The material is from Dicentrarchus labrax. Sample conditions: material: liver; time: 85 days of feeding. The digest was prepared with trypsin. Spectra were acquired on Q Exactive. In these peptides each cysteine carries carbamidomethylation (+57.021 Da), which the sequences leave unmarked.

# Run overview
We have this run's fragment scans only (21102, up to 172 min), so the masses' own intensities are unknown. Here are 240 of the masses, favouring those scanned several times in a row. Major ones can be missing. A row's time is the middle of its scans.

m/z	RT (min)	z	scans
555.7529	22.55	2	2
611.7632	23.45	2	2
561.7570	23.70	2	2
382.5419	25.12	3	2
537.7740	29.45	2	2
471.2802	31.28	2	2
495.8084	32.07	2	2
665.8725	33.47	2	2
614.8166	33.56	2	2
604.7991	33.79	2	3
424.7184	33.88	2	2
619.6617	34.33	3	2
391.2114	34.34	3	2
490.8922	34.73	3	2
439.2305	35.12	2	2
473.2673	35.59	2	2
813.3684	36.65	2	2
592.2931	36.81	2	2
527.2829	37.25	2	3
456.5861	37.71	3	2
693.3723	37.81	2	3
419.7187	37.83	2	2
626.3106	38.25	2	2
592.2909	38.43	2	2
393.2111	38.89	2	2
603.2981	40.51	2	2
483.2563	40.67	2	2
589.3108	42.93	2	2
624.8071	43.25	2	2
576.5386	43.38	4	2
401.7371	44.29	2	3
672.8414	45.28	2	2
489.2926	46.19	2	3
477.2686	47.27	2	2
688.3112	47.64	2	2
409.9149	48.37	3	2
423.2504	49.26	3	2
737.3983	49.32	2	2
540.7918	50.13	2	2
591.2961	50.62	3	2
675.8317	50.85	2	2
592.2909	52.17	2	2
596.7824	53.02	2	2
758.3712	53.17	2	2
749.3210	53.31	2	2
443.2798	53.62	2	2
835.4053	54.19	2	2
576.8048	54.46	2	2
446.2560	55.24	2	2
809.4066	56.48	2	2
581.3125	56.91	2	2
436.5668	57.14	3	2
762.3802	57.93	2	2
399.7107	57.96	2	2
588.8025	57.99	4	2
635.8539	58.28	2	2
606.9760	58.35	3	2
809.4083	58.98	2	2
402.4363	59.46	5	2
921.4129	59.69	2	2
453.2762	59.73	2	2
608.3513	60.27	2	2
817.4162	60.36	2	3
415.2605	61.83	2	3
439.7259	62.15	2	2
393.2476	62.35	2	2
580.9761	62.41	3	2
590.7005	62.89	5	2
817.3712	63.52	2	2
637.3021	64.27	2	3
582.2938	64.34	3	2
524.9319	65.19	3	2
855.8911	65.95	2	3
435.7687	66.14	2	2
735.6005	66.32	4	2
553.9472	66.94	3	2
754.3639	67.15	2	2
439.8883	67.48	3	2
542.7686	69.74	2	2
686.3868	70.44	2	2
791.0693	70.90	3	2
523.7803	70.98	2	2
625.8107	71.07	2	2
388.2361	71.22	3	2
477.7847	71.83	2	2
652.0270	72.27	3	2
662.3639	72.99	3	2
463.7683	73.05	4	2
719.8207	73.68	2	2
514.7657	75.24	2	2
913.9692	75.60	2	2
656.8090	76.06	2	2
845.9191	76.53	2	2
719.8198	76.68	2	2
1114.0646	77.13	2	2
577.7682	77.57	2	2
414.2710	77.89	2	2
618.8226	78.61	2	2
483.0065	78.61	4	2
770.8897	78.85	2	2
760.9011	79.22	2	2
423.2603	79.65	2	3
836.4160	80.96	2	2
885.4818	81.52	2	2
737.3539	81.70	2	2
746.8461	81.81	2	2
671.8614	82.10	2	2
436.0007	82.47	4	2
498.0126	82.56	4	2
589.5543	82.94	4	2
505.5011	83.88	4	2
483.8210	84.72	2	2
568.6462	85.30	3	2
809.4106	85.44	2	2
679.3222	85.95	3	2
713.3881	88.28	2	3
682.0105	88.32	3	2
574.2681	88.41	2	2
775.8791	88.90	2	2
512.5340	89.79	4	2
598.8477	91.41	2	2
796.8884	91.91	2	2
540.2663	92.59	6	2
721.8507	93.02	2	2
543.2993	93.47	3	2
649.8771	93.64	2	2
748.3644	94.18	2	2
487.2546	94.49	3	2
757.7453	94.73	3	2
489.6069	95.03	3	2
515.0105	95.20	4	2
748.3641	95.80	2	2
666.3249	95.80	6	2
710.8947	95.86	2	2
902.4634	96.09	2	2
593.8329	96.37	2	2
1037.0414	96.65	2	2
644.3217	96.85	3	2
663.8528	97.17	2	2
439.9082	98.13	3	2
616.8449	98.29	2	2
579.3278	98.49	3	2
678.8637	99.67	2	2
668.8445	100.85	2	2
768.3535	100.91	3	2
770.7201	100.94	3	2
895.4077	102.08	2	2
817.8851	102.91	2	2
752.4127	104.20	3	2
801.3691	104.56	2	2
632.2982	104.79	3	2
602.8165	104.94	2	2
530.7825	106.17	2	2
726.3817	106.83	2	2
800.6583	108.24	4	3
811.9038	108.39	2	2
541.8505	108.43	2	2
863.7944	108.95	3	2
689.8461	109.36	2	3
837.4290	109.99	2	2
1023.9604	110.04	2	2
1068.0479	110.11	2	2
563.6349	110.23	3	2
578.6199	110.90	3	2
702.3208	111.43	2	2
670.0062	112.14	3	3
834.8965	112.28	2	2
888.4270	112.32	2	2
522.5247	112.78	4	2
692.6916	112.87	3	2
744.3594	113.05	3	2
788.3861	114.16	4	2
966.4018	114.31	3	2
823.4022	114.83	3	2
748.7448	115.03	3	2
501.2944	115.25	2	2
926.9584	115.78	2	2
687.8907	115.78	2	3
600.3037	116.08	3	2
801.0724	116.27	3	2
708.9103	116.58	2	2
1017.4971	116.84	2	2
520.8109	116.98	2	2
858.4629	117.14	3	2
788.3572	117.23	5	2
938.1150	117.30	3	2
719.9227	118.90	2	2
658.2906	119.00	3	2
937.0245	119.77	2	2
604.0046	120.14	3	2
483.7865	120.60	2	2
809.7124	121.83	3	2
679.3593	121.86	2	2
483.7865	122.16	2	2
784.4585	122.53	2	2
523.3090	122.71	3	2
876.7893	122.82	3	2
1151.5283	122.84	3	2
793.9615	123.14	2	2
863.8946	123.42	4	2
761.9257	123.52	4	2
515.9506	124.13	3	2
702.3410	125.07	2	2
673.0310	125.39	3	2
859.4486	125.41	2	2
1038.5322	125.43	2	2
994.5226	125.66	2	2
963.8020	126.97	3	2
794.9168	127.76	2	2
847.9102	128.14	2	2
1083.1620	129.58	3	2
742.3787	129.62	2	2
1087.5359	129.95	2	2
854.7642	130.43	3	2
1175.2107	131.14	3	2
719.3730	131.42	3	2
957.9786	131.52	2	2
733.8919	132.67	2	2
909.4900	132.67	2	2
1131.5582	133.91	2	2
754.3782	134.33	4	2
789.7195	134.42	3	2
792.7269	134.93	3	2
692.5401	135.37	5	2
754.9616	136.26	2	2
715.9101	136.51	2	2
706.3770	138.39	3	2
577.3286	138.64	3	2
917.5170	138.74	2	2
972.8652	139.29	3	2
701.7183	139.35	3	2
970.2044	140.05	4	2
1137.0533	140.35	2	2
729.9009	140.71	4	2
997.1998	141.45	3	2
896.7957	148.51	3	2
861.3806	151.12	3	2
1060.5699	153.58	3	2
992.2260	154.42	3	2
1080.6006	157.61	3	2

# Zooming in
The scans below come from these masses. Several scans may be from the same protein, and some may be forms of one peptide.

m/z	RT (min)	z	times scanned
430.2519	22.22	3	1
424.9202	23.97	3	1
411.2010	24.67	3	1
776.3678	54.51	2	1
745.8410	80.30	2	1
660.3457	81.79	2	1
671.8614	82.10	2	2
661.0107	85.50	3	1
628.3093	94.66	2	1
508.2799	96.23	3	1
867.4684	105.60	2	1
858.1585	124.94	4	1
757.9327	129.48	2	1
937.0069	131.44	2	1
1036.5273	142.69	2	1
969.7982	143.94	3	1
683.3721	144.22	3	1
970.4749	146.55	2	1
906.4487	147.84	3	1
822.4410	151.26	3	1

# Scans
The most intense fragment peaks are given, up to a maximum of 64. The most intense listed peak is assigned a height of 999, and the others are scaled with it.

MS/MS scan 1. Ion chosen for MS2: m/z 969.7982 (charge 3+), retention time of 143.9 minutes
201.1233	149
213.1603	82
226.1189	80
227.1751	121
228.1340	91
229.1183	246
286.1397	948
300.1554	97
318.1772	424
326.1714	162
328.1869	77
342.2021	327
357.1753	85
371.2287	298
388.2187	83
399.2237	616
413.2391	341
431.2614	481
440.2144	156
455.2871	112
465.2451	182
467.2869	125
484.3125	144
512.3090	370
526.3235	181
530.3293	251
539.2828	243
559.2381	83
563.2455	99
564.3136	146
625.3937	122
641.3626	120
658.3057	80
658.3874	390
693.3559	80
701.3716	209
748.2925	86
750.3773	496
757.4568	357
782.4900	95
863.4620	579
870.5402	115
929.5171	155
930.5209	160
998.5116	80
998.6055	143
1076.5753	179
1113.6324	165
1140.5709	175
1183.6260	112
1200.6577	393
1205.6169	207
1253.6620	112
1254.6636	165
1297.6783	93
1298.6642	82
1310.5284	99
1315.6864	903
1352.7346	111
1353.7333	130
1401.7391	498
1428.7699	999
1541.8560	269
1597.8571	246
Peaks accounted for: int. IGE 300.16; int. PVE 326.17; int. PVEN 440.21; y5 465.25; int. PVENV 539.28; y6 564.31; y7 693.36; y14++ 701.37; b7 748.29; y8 750.38; y9 863.46; y11 1076.58; y12 1205.62; b12 1310.53; y14 1401.74; y16 1597.86
Suggested sequence: GSNTCEVSFDNVPVPVENVIGEVGGGFK
How sure: very likely
Source protein: Complex I assembly factor ACAD9, mitochondrial (acad9, A0A8C4E509)
Further peaks fit a co-eluting peptide: AVDLLLDSDQIVQVLGNK/2 at m/z 970.54, with b3 286.14; y3 318.18; b4 399.22; y4 431.26; b5 512.31; y5 530.33; b6 625.39; y6 658.39; y7 757.46; y8 870.54; y9 998.61; y10 1113.63; b11 1183.63; y11 1200.66; y12 1315.69; y13 1428.77; y14 1541.86

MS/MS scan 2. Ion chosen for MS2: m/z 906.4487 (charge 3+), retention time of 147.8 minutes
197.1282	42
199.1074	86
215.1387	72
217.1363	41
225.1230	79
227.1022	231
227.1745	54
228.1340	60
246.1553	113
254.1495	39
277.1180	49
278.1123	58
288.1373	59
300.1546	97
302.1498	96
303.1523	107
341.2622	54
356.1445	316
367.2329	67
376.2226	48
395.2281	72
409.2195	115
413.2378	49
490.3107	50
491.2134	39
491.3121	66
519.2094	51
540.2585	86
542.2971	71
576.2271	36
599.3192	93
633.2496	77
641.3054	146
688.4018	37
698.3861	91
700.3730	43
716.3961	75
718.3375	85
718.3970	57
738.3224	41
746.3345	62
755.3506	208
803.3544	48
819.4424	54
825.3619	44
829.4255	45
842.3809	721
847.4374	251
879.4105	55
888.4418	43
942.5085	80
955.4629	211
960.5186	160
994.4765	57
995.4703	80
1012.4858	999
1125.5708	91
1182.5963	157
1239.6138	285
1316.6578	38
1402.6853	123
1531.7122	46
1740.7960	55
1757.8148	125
Peaks accounted for: int. PE-CO 199.11; a2 215.14; b2-H2O 225.12; int. PE 227.10; int. GGL 228.13; y2 246.16; int. YGG 278.11; int. GVM 288.14; b3 300.15; int. PEE 356.14; b4-H2O 395.23; y3 409.22; b4 413.24; int. PEEY 519.21; y4 540.26; b5-H2O 542.30; int. PEEYG 576.23; b6-H2O 599.32; int. PEEYGG 633.25; y5 641.31; a7 688.40; b7-H2O 698.39; b7 716.40; y6-NH3 738.32; y6 755.35; a8 819.44; y7-NH3 825.36; b8-H2O 829.43; y7 842.38; b8 847.44; y16++ 879.41; b9-H2O 942.51; y8 955.46; b9 960.52; y9-H2O 994.48; y9 1012.49; y10 1125.57; y11 1182.60; y12 1239.61; y13 1402.69; y14 1531.71; y16-NH3 1740.80; y16 1757.81
Suggested sequence: ELGLFGVMIPEEYGGLGLSNTMYAR
How sure: near certain
Source protein: Complex I assembly factor ACAD9, mitochondrial (acad9, A0A8C4E509)

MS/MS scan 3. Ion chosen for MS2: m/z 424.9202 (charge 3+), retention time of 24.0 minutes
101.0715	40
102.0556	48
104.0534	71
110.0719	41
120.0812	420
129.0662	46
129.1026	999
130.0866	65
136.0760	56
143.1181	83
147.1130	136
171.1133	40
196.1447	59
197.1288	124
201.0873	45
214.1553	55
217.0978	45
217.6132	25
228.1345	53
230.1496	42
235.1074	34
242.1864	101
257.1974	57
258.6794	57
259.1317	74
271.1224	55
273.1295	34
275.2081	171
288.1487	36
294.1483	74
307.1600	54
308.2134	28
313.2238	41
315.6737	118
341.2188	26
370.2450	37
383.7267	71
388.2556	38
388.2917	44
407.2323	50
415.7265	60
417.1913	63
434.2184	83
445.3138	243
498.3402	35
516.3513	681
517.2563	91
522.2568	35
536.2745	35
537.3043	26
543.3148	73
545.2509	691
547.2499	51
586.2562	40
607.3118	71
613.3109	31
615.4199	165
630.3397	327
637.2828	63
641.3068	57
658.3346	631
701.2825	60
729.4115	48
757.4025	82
Peaks accounted for: imm(Q) 101.07; imm(E) 102.06; imm(M) 104.05; int. AG 129.07; y1-H2O 129.10; y1-NH3 130.09; int. VA-CO 143.12; y1 147.11; int. VA 171.11; int. VAG 228.13; int. LK 242.19; y2-H2O 257.20; y5++ 258.68; b2-NH3 271.12; b4++ 273.13; y2 275.21; b2 288.15; y6++ 308.21; int. QLV 341.22; int. AGLK 370.25; y3 388.29; b3 417.19; y4 445.31; y5 516.35; a4 517.26; b4 545.25; y6 615.42; a5 630.34; b5-NH3 641.31; b5 658.33; a6 729.41; b6 757.40
Suggested sequence: MREQLVAGLKK
How sure: near certain
Source protein: Aspartate aminotransferase (LOC127351628, A0A8C4EX55)

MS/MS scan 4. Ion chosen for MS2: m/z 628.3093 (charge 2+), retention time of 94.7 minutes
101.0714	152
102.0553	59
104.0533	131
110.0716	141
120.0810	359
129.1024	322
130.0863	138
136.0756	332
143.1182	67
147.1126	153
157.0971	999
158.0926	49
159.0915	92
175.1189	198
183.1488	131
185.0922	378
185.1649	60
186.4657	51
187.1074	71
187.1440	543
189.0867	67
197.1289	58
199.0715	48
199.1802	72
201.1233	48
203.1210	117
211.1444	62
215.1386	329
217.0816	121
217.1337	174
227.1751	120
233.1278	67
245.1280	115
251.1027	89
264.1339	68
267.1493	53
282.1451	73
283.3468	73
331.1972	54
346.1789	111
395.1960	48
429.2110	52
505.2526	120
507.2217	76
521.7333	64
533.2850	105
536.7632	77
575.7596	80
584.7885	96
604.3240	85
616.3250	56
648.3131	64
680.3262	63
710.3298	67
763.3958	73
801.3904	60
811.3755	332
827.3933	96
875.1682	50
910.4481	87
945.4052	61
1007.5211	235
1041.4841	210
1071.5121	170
Peaks accounted for: imm(M) 104.05; imm(Y) 136.08; y1-NH3 158.09; y1 175.12; a2 187.14; b2-H2O 197.13; b2 215.14; b3 346.18; y4 533.29; y5 648.31; y6 811.38; y7 910.45; y8 1041.48
Suggested sequence: TLMVYDMNLR
How sure: very likely
Source protein: THO complex subunit 7 (THOC7, E6ZFZ2)

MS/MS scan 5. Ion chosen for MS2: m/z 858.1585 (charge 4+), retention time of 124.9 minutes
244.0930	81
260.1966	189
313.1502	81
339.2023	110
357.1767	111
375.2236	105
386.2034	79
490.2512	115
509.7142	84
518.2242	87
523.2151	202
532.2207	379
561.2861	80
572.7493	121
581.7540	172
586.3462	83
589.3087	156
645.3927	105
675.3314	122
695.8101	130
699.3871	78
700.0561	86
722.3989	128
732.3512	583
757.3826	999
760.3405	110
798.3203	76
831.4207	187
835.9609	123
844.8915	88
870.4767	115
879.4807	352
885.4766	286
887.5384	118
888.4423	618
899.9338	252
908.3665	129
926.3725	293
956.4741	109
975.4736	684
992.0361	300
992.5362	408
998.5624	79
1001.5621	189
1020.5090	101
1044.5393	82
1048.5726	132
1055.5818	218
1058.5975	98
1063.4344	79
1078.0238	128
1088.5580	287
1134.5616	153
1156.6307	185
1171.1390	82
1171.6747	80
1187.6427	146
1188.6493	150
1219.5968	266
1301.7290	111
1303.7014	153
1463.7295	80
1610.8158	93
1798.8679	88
Peaks accounted for: int. IDQ 357.18; y3-NH3 386.20; b9-H2O++ 523.22; b9++ 532.22; b10-H2O++ 572.75; b10++ 581.75; b12++ 695.81; y6 757.38; b7 798.32; b15++ 844.89; y7 885.48; y15++ 899.93; b8-H2O 908.37; b8 926.37; y16++ 956.47; y8 998.56; y17++ 1020.51; y9 1055.58; b9 1063.43; y18++ 1078.02; y19++ 1134.56; y10 1156.63; y11 1303.70; y12 1463.73; y15 1798.87
Suggested sequence: EGSSHNWQHVIDQIGMFCFTGLKPEQVER
How sure: near certain
Source protein: Aspartate aminotransferase (LOC127351628, A0A8C4EX55)

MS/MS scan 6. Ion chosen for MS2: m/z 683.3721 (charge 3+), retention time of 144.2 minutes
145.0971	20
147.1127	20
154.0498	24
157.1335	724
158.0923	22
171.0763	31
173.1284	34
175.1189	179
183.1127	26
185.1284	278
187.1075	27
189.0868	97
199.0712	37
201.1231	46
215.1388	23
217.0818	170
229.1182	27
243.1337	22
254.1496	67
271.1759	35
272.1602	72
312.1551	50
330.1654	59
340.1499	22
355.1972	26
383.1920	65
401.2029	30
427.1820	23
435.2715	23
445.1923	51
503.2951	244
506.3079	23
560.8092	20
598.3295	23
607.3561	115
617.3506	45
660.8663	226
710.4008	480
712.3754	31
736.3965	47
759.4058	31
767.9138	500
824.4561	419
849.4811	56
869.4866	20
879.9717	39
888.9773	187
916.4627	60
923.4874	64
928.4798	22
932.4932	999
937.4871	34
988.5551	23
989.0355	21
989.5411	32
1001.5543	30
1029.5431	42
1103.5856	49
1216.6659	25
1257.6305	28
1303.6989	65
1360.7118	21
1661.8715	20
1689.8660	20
Peaks accounted for: a2 157.13; y1-NH3 158.09; int. LS-CO 173.13; y1 175.12; int. LS-H2O 183.11; b2 185.13; int. VS 187.11; int. SE-CO 189.09; int. SE-H2O 199.07; int. LS 201.12; int. EL-CO 215.14; int. SE 217.08; int. LD 229.12; int. EL 243.13; b3-H2O 254.15; y2-NH3 271.18; b3 272.16; int. LSE-H2O 312.16; int. LSE 330.17; b4-H2O 383.19; b4 401.20; y3 435.27; int. SELD 445.19; y8++ 503.30; y4 506.31; y9++ 560.81; y5 607.36; y10++ 617.35; y11++ 660.87; y12++ 710.40; b13-H2O++ 712.38; y6 736.40; y13-NH3++ 759.41; y13++ 767.91; y14++ 824.46; y7 849.48; y15-H2O++ 879.97; y15++ 888.98; y16-H2O++ 923.49; y16++ 932.49; y8-NH3 988.56; y17++ 989.04; y17++ 13C 989.54; y9-NH3 1103.59; y10-NH3 1216.67; y11-NH3 1303.70
Suggested sequence: ALSELDVSLDRLETAFLR
How sure: near certain
Source protein: glutathione transferase (A0A8C4FF60)

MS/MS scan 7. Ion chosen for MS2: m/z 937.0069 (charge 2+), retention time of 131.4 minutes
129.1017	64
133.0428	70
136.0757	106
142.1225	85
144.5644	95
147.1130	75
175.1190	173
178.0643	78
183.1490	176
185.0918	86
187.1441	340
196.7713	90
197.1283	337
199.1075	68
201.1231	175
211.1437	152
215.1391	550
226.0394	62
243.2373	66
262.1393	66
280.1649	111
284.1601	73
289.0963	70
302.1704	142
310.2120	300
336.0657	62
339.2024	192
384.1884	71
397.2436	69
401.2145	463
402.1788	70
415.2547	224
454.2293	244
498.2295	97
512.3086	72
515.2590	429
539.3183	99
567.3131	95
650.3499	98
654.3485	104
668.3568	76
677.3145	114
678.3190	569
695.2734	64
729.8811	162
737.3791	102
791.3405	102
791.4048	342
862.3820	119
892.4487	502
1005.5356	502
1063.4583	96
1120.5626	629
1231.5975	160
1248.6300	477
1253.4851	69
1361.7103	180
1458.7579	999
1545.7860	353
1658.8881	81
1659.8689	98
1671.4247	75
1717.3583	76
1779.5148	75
Peaks accounted for: imm(Y) 136.08; y1 175.12; int. PL-CO 183.15; int. SP 185.09; a2 187.14; b2-H2O 197.13; int. IS 201.12; int. PL 211.14; b2 215.14; int. TIS-H2O 284.16; int. TIS 302.17; b3-H2O 310.21; int. PLQ 339.20; y3-NH3 384.19; b4-H2O 397.24; y3 401.21; b4 415.25; int. PLQD 454.23; y4-NH3 498.23; b5 512.31; y4 515.26; int. PLQDL 567.31; int. PLQDLT 668.36; y5 678.32; y12++ 729.88; y6 791.40; y7 892.45; y8 1005.54; y9 1120.56; y10-NH3 1231.60; y10 1248.63; y11 1361.71; y12 1458.76; y13 1545.79; y14 1658.89
Suggested sequence: ITISPLQDLTLYNPER
How sure: near certain
Source protein: Insulin-like growth factor 2 mRNA binding protein 3 (igf2bp3, A0A8C4EHL6)

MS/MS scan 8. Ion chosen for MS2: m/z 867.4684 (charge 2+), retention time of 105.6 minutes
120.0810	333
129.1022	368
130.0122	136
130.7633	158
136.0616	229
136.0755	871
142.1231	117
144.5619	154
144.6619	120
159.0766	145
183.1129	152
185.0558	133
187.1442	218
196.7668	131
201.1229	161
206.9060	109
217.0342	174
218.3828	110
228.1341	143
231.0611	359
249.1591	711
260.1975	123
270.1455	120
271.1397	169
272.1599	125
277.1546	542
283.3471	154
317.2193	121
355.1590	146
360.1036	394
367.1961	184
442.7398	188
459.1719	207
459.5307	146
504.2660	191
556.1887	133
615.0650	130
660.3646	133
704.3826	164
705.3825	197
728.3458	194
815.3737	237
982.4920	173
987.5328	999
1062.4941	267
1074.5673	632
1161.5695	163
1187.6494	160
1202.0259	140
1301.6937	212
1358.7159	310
Peaks accounted for: y1-H2O 129.10; imm(Y) 136.08; int. LS-H2O 183.11; int. LS 201.12; int. NL 228.13; a2 249.16; y2 260.20; int. VGN 271.14; b2 277.15; y4 504.27; b6 660.36; y6 704.38; y9 987.53; y10 1074.57; y11 1187.65; y12 1301.69; y13 1358.72
Suggested sequence: LYVGNLSPSVTVEDLK
How sure: near certain
Source protein: Insulin-like growth factor 2 mRNA binding protein 2a (igf2bp2a, A0A8C4HY24)

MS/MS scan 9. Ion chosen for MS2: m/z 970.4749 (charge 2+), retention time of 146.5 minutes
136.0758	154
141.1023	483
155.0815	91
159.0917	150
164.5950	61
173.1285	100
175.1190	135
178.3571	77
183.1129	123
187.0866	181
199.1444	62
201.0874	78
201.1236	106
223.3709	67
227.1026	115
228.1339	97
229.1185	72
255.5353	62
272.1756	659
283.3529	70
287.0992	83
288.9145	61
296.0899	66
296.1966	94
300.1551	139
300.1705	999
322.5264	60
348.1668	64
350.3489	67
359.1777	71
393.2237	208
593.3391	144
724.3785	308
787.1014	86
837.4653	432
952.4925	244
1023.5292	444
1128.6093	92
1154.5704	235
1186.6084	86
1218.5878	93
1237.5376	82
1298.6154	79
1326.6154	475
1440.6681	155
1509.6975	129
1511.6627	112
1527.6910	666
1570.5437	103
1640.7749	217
Peaks accounted for: imm(W) 159.09; int. IS-CO 173.13; y1 175.12; int. IS-H2O 183.11; int. IS 201.12; int. DI 229.12; a2 272.18; int. NGD 287.10; int. ADI 300.16; b2 300.17; y3 393.22; y5 593.34; y6 724.38; y7 837.47; y8 952.49; y9 1023.53; y10 1154.57; y12 1326.62; y13 1440.67; y14 1527.69; y15 1640.77
Suggested sequence: IWISNGDMADIMTVFAR
How sure: near certain
Source protein: Complex I assembly factor ACAD9, mitochondrial (acad9, A0A8C4E509)

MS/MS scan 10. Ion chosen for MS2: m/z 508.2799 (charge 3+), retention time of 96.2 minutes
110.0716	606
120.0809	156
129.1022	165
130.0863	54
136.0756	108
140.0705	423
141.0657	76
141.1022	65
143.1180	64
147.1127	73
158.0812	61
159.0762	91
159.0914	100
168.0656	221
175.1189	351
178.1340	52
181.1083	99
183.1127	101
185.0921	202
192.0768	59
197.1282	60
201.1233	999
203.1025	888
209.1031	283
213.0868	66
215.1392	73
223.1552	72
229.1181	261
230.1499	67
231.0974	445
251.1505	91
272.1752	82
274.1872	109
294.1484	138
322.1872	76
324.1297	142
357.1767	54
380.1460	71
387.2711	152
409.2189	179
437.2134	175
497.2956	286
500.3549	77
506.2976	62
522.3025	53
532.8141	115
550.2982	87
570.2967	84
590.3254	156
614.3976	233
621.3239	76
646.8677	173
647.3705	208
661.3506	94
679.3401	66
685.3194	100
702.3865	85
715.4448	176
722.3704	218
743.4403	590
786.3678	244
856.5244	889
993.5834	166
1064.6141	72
Peaks accounted for: imm(H) 110.07; y1 175.12; int. AH-CO 181.11; int. LD-CO 201.12; a2 203.10; int. AH 209.10; b2-H2O 213.09; int. HL-CO 223.16; int. LD 229.12; b2 231.10; int. HL 251.15; y2 274.19; int. AHL 322.19; int. DAH 324.13; int. LEN 357.18; y3 387.27; int. LDAH 437.21; y8++ 497.30; y4 500.35; y9++ 532.81; y10++ 590.33; y5 614.40; y11++ 646.87; y11++ 13C 647.37; y12-H2O++ 702.39; y6 743.44; y7 856.52; y8 993.58; y9 1064.61
Suggested sequence: TELDAHLENLLVR
How sure: near certain
Source protein: Endophilin-B1 (A0A8C4IGU2)

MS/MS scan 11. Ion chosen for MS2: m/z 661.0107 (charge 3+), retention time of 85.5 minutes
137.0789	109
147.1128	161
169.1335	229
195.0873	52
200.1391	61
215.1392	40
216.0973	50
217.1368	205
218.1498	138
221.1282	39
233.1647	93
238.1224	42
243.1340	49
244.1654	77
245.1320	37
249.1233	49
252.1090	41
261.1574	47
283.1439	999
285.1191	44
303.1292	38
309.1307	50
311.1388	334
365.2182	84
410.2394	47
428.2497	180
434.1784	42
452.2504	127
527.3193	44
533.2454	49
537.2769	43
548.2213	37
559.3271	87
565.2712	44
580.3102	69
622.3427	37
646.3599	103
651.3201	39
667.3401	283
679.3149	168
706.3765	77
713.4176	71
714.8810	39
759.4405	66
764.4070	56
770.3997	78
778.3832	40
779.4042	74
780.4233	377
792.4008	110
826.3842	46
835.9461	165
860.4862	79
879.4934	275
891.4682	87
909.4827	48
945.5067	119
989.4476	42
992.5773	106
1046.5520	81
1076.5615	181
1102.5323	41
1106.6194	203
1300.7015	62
Peaks accounted for: y1 147.11; int. GH 195.09; y2-H2O 200.14; int. IE-CO 215.14; int. SQ 216.10; y2 218.15; int. FI-CO 233.16; int. IE 243.13; int. HN 252.11; int. FI 261.16; a2 283.14; int. SQS-H2O 285.12; int. SQS 303.13; int. GHN 309.13; b2 311.14; y3 365.22; int. VLSQ 428.25; y4 452.25; y5 580.31; y11++ 622.34; y6 667.34; y13-NH3++ 706.38; y13++ 714.88; y14-H2O++ 770.40; y14++ 779.40; y7 780.42; y15++ 835.95; y8 879.49; y16++ 909.48; b8 989.45; y9 992.58; b9 1102.53; y10 1106.62; y12 1300.70
Suggested sequence: YFIEQGHNIVLSQSFAK
How sure: near certain
Source protein: Aspartate aminotransferase (LOC127351628, A0A8C4EX55)

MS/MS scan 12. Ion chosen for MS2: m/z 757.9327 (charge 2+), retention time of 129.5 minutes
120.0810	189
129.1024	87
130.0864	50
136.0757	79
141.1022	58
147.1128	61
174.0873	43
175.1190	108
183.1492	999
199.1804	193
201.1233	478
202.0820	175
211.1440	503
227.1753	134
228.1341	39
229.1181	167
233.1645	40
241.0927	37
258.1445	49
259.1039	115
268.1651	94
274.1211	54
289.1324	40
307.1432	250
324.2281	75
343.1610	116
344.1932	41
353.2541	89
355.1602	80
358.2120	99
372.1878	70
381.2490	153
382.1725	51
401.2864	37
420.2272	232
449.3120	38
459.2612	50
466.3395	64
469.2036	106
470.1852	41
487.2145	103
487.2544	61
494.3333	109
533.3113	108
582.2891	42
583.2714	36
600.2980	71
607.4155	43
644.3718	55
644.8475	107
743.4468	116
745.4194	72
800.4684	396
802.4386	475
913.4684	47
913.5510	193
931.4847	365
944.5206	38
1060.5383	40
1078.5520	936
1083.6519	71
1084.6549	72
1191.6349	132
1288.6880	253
Peaks accounted for: imm(F) 120.08; y1 175.12; a2 199.18; b2 227.18; b3 324.23; int. PIF 358.21; y3 401.29; int. PIFE 487.25; y5 644.37; y11++ 644.85; y6 745.42; y7 802.44; y8-H2O 913.47; y8 931.48; y9-H2O 1060.54; y9 1078.55; y10 1191.63; y11 1288.69
Suggested sequence: ILPIFEGTNEILR
How sure: near certain
Source protein: Complex I assembly factor ACAD9, mitochondrial (acad9, A0A8C4E509)

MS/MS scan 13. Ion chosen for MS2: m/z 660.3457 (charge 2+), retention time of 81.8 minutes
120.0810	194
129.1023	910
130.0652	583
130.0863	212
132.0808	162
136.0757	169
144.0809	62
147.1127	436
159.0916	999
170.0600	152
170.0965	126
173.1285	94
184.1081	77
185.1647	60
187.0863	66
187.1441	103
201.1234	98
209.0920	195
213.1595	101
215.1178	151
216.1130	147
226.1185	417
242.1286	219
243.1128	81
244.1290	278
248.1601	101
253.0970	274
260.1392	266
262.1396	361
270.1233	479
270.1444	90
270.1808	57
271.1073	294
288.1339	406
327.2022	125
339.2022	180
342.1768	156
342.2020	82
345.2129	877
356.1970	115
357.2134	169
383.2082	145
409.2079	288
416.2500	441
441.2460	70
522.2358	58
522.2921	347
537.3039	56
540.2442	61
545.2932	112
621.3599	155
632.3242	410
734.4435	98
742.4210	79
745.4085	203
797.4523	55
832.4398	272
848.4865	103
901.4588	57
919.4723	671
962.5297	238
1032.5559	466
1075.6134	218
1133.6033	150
Peaks accounted for: y1-H2O 129.10; y1-NH3 130.09; y1 147.11; imm(W) 159.09; int. IS-CO 173.13; int. IS 201.12; y2 248.16; a2 260.14; b2-H2O 270.12; int. APT 270.14; b2 288.13; y3-H2O 327.20; y3 345.21; b3-H2O 383.21; y4 416.25; y5 545.29; y6 632.32; y7 745.41; y8 832.44; y9-H2O 901.46; y9 919.47; y10 1032.56; y11 1133.60
Suggested sequence: WTISSLSEAPTK
How sure: near certain
Source protein: MICOS complex subunit MIC13 (micos13, A0A8P4FZ50)
Further peaks fit a co-eluting peptide: DKLNNLVLFDK/2 at m/z 659.87, with b2 244.13; y2 262.14; b3 357.21; y3 409.21; y4 522.29; y5 621.36; y6 734.44; b7 797.45; y7 848.49; y8 962.53; y9 1075.61

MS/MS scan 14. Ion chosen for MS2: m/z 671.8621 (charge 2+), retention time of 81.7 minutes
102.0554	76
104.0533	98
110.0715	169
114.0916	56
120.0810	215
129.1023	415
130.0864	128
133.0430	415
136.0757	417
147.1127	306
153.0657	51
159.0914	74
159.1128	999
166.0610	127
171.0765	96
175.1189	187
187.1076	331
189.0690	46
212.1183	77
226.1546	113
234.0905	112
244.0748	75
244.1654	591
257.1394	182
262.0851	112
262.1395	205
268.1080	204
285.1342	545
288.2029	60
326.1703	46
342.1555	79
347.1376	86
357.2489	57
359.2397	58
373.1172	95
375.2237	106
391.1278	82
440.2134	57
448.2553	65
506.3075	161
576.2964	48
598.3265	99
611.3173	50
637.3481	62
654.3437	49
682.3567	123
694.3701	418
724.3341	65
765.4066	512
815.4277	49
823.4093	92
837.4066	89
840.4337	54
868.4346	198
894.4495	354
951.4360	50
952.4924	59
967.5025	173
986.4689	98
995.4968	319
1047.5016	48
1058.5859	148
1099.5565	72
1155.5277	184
Peaks accounted for: imm(H) 110.07; imm(F) 120.08; y1-H2O 129.10; y1-NH3 130.09; imm(Y) 136.08; y1 147.11; y2-H2O 226.15; y2 244.17; a2 257.14; b2 285.13; int. PLD 326.17; b3 342.16; y3 357.25; y11++ 598.33; b7 724.33; b8 823.41; b9 986.47; y10 1058.59; b10 1099.56
Suggested sequence: FHGGPLDVYLPK
How sure: near certain
Source protein: Aspartate aminotransferase (LOC127351628, A0A8C4EX55)

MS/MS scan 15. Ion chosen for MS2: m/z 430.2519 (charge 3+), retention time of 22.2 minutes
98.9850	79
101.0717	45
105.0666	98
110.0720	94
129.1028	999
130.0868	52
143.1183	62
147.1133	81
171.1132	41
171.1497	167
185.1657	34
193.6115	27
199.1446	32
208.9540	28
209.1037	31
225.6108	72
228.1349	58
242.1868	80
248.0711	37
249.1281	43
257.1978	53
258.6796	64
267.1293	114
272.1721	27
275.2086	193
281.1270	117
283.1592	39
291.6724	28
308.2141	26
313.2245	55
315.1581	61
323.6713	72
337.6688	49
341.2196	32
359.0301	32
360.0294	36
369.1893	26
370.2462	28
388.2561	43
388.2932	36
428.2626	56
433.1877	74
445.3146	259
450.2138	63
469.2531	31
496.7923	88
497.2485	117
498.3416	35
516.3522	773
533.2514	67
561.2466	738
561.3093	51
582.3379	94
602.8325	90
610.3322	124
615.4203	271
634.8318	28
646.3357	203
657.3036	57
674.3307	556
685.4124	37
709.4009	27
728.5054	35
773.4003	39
Relative to scan 3, the neutral mass is about 16.00 Da heavier. Shared peaks include scan 3's y1, y2, y3, y4, y5, y5++, y6 and y6++. Moved by the same mass, divided by the ion's charge: scan 3's b3 to 433.19, b4 to 561.25, b4++ to 281.13, b5 to 674.33, b6 to 773.40.
Peaks accounted for: imm(Q) 101.07; y1-H2O 129.10; y1-NH3 130.09; int. VA-CO 143.12; y1 147.11; int. VA 171.11; int. VAG 228.13; int. LK 242.19; y2-H2O 257.20; y5++ 258.68; y2 275.21; b4++ 281.13; y6++ 308.21; b5++ 337.67; int. QLV 341.22; b3-CH4SO 369.19; int. AGLK 370.25; y3 388.29; b3 433.19; y4 445.31; b4-CH4SO 497.25; y5 516.35; a4 533.25; b4 561.25; b5-CH4SO 610.33; y6 615.42; a5 646.34; b5-NH3 657.30; b5 674.33; b6-CH4SO 709.40; y7 728.51; b6 773.40
Suggested sequence: M[+15.9949]REQLVAGLKK
How sure: near certain
Source protein: Aspartate aminotransferase (LOC127351628, A0A8C4EX55)

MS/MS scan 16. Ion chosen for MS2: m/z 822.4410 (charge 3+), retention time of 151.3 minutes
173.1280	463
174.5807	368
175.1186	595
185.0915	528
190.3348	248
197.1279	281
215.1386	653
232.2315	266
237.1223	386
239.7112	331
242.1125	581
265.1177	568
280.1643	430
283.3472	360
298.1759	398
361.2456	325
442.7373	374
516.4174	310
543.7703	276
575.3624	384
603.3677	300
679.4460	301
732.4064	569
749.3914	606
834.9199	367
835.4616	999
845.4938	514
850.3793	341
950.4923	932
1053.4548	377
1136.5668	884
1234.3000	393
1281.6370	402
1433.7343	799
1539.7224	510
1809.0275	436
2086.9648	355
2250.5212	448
Peaks accounted for: y1 175.12; a2 237.12; b2 265.12; int. LPS-H2O 280.16; int. LPS 298.18; y7 835.46; y8 950.49; y9 1136.57; y12 1433.73
Suggested sequence: TYVLQNSLLPSIWDTGLELFR
How sure: very likely
Source protein: Cullin-4A (A0A8C4ER86)

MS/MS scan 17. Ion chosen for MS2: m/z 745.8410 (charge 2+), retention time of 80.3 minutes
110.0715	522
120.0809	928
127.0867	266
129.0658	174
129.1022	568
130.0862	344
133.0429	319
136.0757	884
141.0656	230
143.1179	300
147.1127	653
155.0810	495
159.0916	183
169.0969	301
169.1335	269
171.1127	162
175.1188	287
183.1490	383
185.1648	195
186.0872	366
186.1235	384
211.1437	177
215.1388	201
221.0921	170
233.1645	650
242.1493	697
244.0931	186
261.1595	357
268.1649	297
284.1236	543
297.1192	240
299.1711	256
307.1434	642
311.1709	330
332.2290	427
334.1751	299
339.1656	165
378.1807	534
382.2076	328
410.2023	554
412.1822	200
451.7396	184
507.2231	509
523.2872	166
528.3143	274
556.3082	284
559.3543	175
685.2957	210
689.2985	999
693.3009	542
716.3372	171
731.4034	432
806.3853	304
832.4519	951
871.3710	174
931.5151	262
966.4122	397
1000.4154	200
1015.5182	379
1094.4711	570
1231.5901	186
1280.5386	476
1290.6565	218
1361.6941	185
Peaks accounted for: y1-H2O 129.10; y1-NH3 130.09; imm(C(cam)) 133.04; y1 147.11; imm(W) 159.09; a2 183.15; b2 211.14; int. GEG 244.09; b3 268.16; int. PGE 284.12; y2 307.14; y3 378.18; int. PGEGA 412.18; y4 507.22; b7 685.30; y12++ 689.30; y5 693.30; y6 806.39; y7 966.41; y9 1094.47; y11 1280.54
Suggested sequence: LPGEGACLWEACK
How sure: near certain
Source protein: Phosphoribosylformylglycinamidine synthase (pfas, A0A8C4HLA2)

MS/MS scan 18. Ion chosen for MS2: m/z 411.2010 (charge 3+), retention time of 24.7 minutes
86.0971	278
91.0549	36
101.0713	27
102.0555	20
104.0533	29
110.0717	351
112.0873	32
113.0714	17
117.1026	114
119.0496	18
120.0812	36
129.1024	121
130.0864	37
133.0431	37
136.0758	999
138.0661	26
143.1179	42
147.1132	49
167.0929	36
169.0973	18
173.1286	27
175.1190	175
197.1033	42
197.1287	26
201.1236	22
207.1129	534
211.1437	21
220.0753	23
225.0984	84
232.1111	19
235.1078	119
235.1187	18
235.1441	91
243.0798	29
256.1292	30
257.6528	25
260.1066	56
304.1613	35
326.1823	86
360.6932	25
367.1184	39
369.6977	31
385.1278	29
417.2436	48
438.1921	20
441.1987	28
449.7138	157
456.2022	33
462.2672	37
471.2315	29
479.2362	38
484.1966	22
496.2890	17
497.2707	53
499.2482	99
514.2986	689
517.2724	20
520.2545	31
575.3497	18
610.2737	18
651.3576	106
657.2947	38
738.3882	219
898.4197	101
Peaks accounted for: imm(L/I) 86.10; imm(E) 102.06; imm(H) 110.07; imm(R-NH3) 112.09; imm(C(cam)) 133.04; imm(Y) 136.08; y1 175.12; int. SH-CO 197.10; a2 207.11; int. PL 211.14; int. SH 225.10; int. VC-CO 232.11; b2 235.11; int. HP 235.12; y4++ 257.65; int. VC 260.11; y2 304.16; y5++ 326.18; y6-H2O++ 360.69; int. CSH-H2O 367.12; y6++ 369.70; int. CSH 385.13; y3 417.24; y7-NH3++ 441.20; y7++ 449.71; int. VCSH 484.20; y4-H2O 496.29; y4-NH3 497.27; y8++ 499.25; y4 514.30; y5 651.36; y6 738.39; y7 898.42
Suggested sequence: AYVCSHPLER
How sure: near certain
Source protein: Complex I assembly factor ACAD9, mitochondrial (acad9, A0A8C4E509)

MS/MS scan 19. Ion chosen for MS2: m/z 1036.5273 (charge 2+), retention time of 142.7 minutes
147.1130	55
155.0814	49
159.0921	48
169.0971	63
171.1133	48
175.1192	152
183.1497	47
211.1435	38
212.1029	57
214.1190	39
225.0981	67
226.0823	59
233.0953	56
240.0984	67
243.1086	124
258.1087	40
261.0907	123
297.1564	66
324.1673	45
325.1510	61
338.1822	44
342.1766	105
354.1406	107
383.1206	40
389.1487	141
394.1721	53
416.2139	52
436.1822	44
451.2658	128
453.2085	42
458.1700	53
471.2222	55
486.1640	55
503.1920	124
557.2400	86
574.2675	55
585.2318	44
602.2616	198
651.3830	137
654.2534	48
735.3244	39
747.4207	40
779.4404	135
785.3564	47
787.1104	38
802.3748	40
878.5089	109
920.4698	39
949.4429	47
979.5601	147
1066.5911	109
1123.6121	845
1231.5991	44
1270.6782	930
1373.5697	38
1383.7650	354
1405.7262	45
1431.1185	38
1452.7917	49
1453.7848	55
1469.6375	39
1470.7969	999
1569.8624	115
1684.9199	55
Peaks accounted for: y1 175.12; int. NV 214.12; a2 233.10; int. EQ-H2O 240.10; int. QN 243.11; int. EQ 258.11; b2 261.09; y2 338.18; int. QNV 342.18; b3 389.15; int. STVQ 416.21; y3 451.27; int. EQNV 471.22; b4-NH3 486.16; b4 503.19; a5 574.27; b5-NH3 585.23; b5 602.26; y5 651.38; y6 779.44; b7-NH3 785.36; b7 802.37; y7 878.51; b8 949.44; y8 979.56; y9 1066.59; y10 1123.61; y11 1270.68; y12 1383.77; y13-H2O 1452.79; y13-H2O 13C 1453.78; y13 1470.80; y14 1569.86
Suggested sequence: MEQNVSLFGSTVQSLLYR
How sure: near certain
Source protein: Complex I assembly factor ACAD9, mitochondrial (acad9, A0A8C4E509)

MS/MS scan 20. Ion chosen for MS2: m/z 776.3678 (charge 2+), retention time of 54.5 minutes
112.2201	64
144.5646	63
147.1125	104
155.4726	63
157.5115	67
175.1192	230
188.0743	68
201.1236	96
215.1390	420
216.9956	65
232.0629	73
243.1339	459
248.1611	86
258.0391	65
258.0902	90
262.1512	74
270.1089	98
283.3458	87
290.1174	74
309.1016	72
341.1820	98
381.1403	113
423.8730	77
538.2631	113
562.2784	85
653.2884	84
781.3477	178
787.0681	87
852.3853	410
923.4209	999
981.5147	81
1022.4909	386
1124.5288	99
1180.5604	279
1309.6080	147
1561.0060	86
Peaks accounted for: y1 175.12; int. TV 201.12; a2 215.14; b2 243.13; y2 262.15; y4 538.26; y10++ 562.28; y5 653.29; y6 781.35; y7 852.39; y8 923.42; y9 1022.49; y11 1180.56; y12 1309.61
Suggested sequence: LEEGTVAAQDEFSR
How sure: near certain
Source protein: a variant or close relative of Tyrosine-protein kinase (LOC127351478, A0A8C4I9G0)

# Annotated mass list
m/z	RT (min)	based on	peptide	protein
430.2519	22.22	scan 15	M[+15.9949]REQLVAGLKK	Aspartate aminotransferase (A0A8C4EX55)
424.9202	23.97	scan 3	MREQLVAGLKK	Aspartate aminotransferase (A0A8C4EX55)
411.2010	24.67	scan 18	AYVCSHPLER	acad9
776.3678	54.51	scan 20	LEEGTVAAQDEFSR	a variant or close relative of Tyrosine-protein kinase (A0A8C4I9G0)
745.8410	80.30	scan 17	LPGEGACLWEACK	pfas
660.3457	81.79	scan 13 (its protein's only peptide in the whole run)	WTISSLSEAPTK	micos13 (rests on one peptide)
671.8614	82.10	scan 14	FHGGPLDVYLPK	Aspartate aminotransferase (A0A8C4EX55)
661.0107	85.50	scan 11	YFIEQGHNIVLSQSFAK	Aspartate aminotransferase (A0A8C4EX55)
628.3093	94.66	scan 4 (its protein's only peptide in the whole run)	TLMVYDMNLR	THOC7 (rests on one peptide)
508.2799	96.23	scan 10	TELDAHLENLLVR	Endophilin-B1 (A0A8C4IGU2)
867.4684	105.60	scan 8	LYVGNLSPSVTVEDLK	igf2bp2a
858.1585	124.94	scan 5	EGSSHNWQHVIDQIGMFCFTGLKPEQVER	Aspartate aminotransferase (A0A8C4EX55)
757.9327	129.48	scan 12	ILPIFEGTNEILR	acad9
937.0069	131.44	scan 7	ITISPLQDLTLYNPER	igf2bp3
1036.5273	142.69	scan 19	MEQNVSLFGSTVQSLLYR	acad9
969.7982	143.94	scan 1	GSNTCEVSFDNVPVPVENVIGEVGGGFK	acad9
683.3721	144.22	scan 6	ALSELDVSLDRLETAFLR	glutathione transferase (A0A8C4FF60)
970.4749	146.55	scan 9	IWISNGDMADIMTVFAR	acad9
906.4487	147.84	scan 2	ELGLFGVMIPEEYGGLGLSNTMYAR	acad9
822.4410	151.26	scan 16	TYVLQNSLLPSIWDTGLELFR	Cullin-4A (A0A8C4ER86)

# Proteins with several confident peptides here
- Scans 1, 2, 9, 12, 18 and 19: 6 peptides of Complex I assembly factor ACAD9, mitochondrial (acad9, A0A8C4E509). These scans cover residues 120-144, 229-245, 283-310, 437-449, 517-534 and 626-635 of its 637 residues.
- Scans 3, 5, 11, 14 and 15: 4 peptides of Aspartate aminotransferase (LOC127351628, A0A8C4EX55). These scans cover residues 147-158, 262-278 and 353-392 of its 429 residues.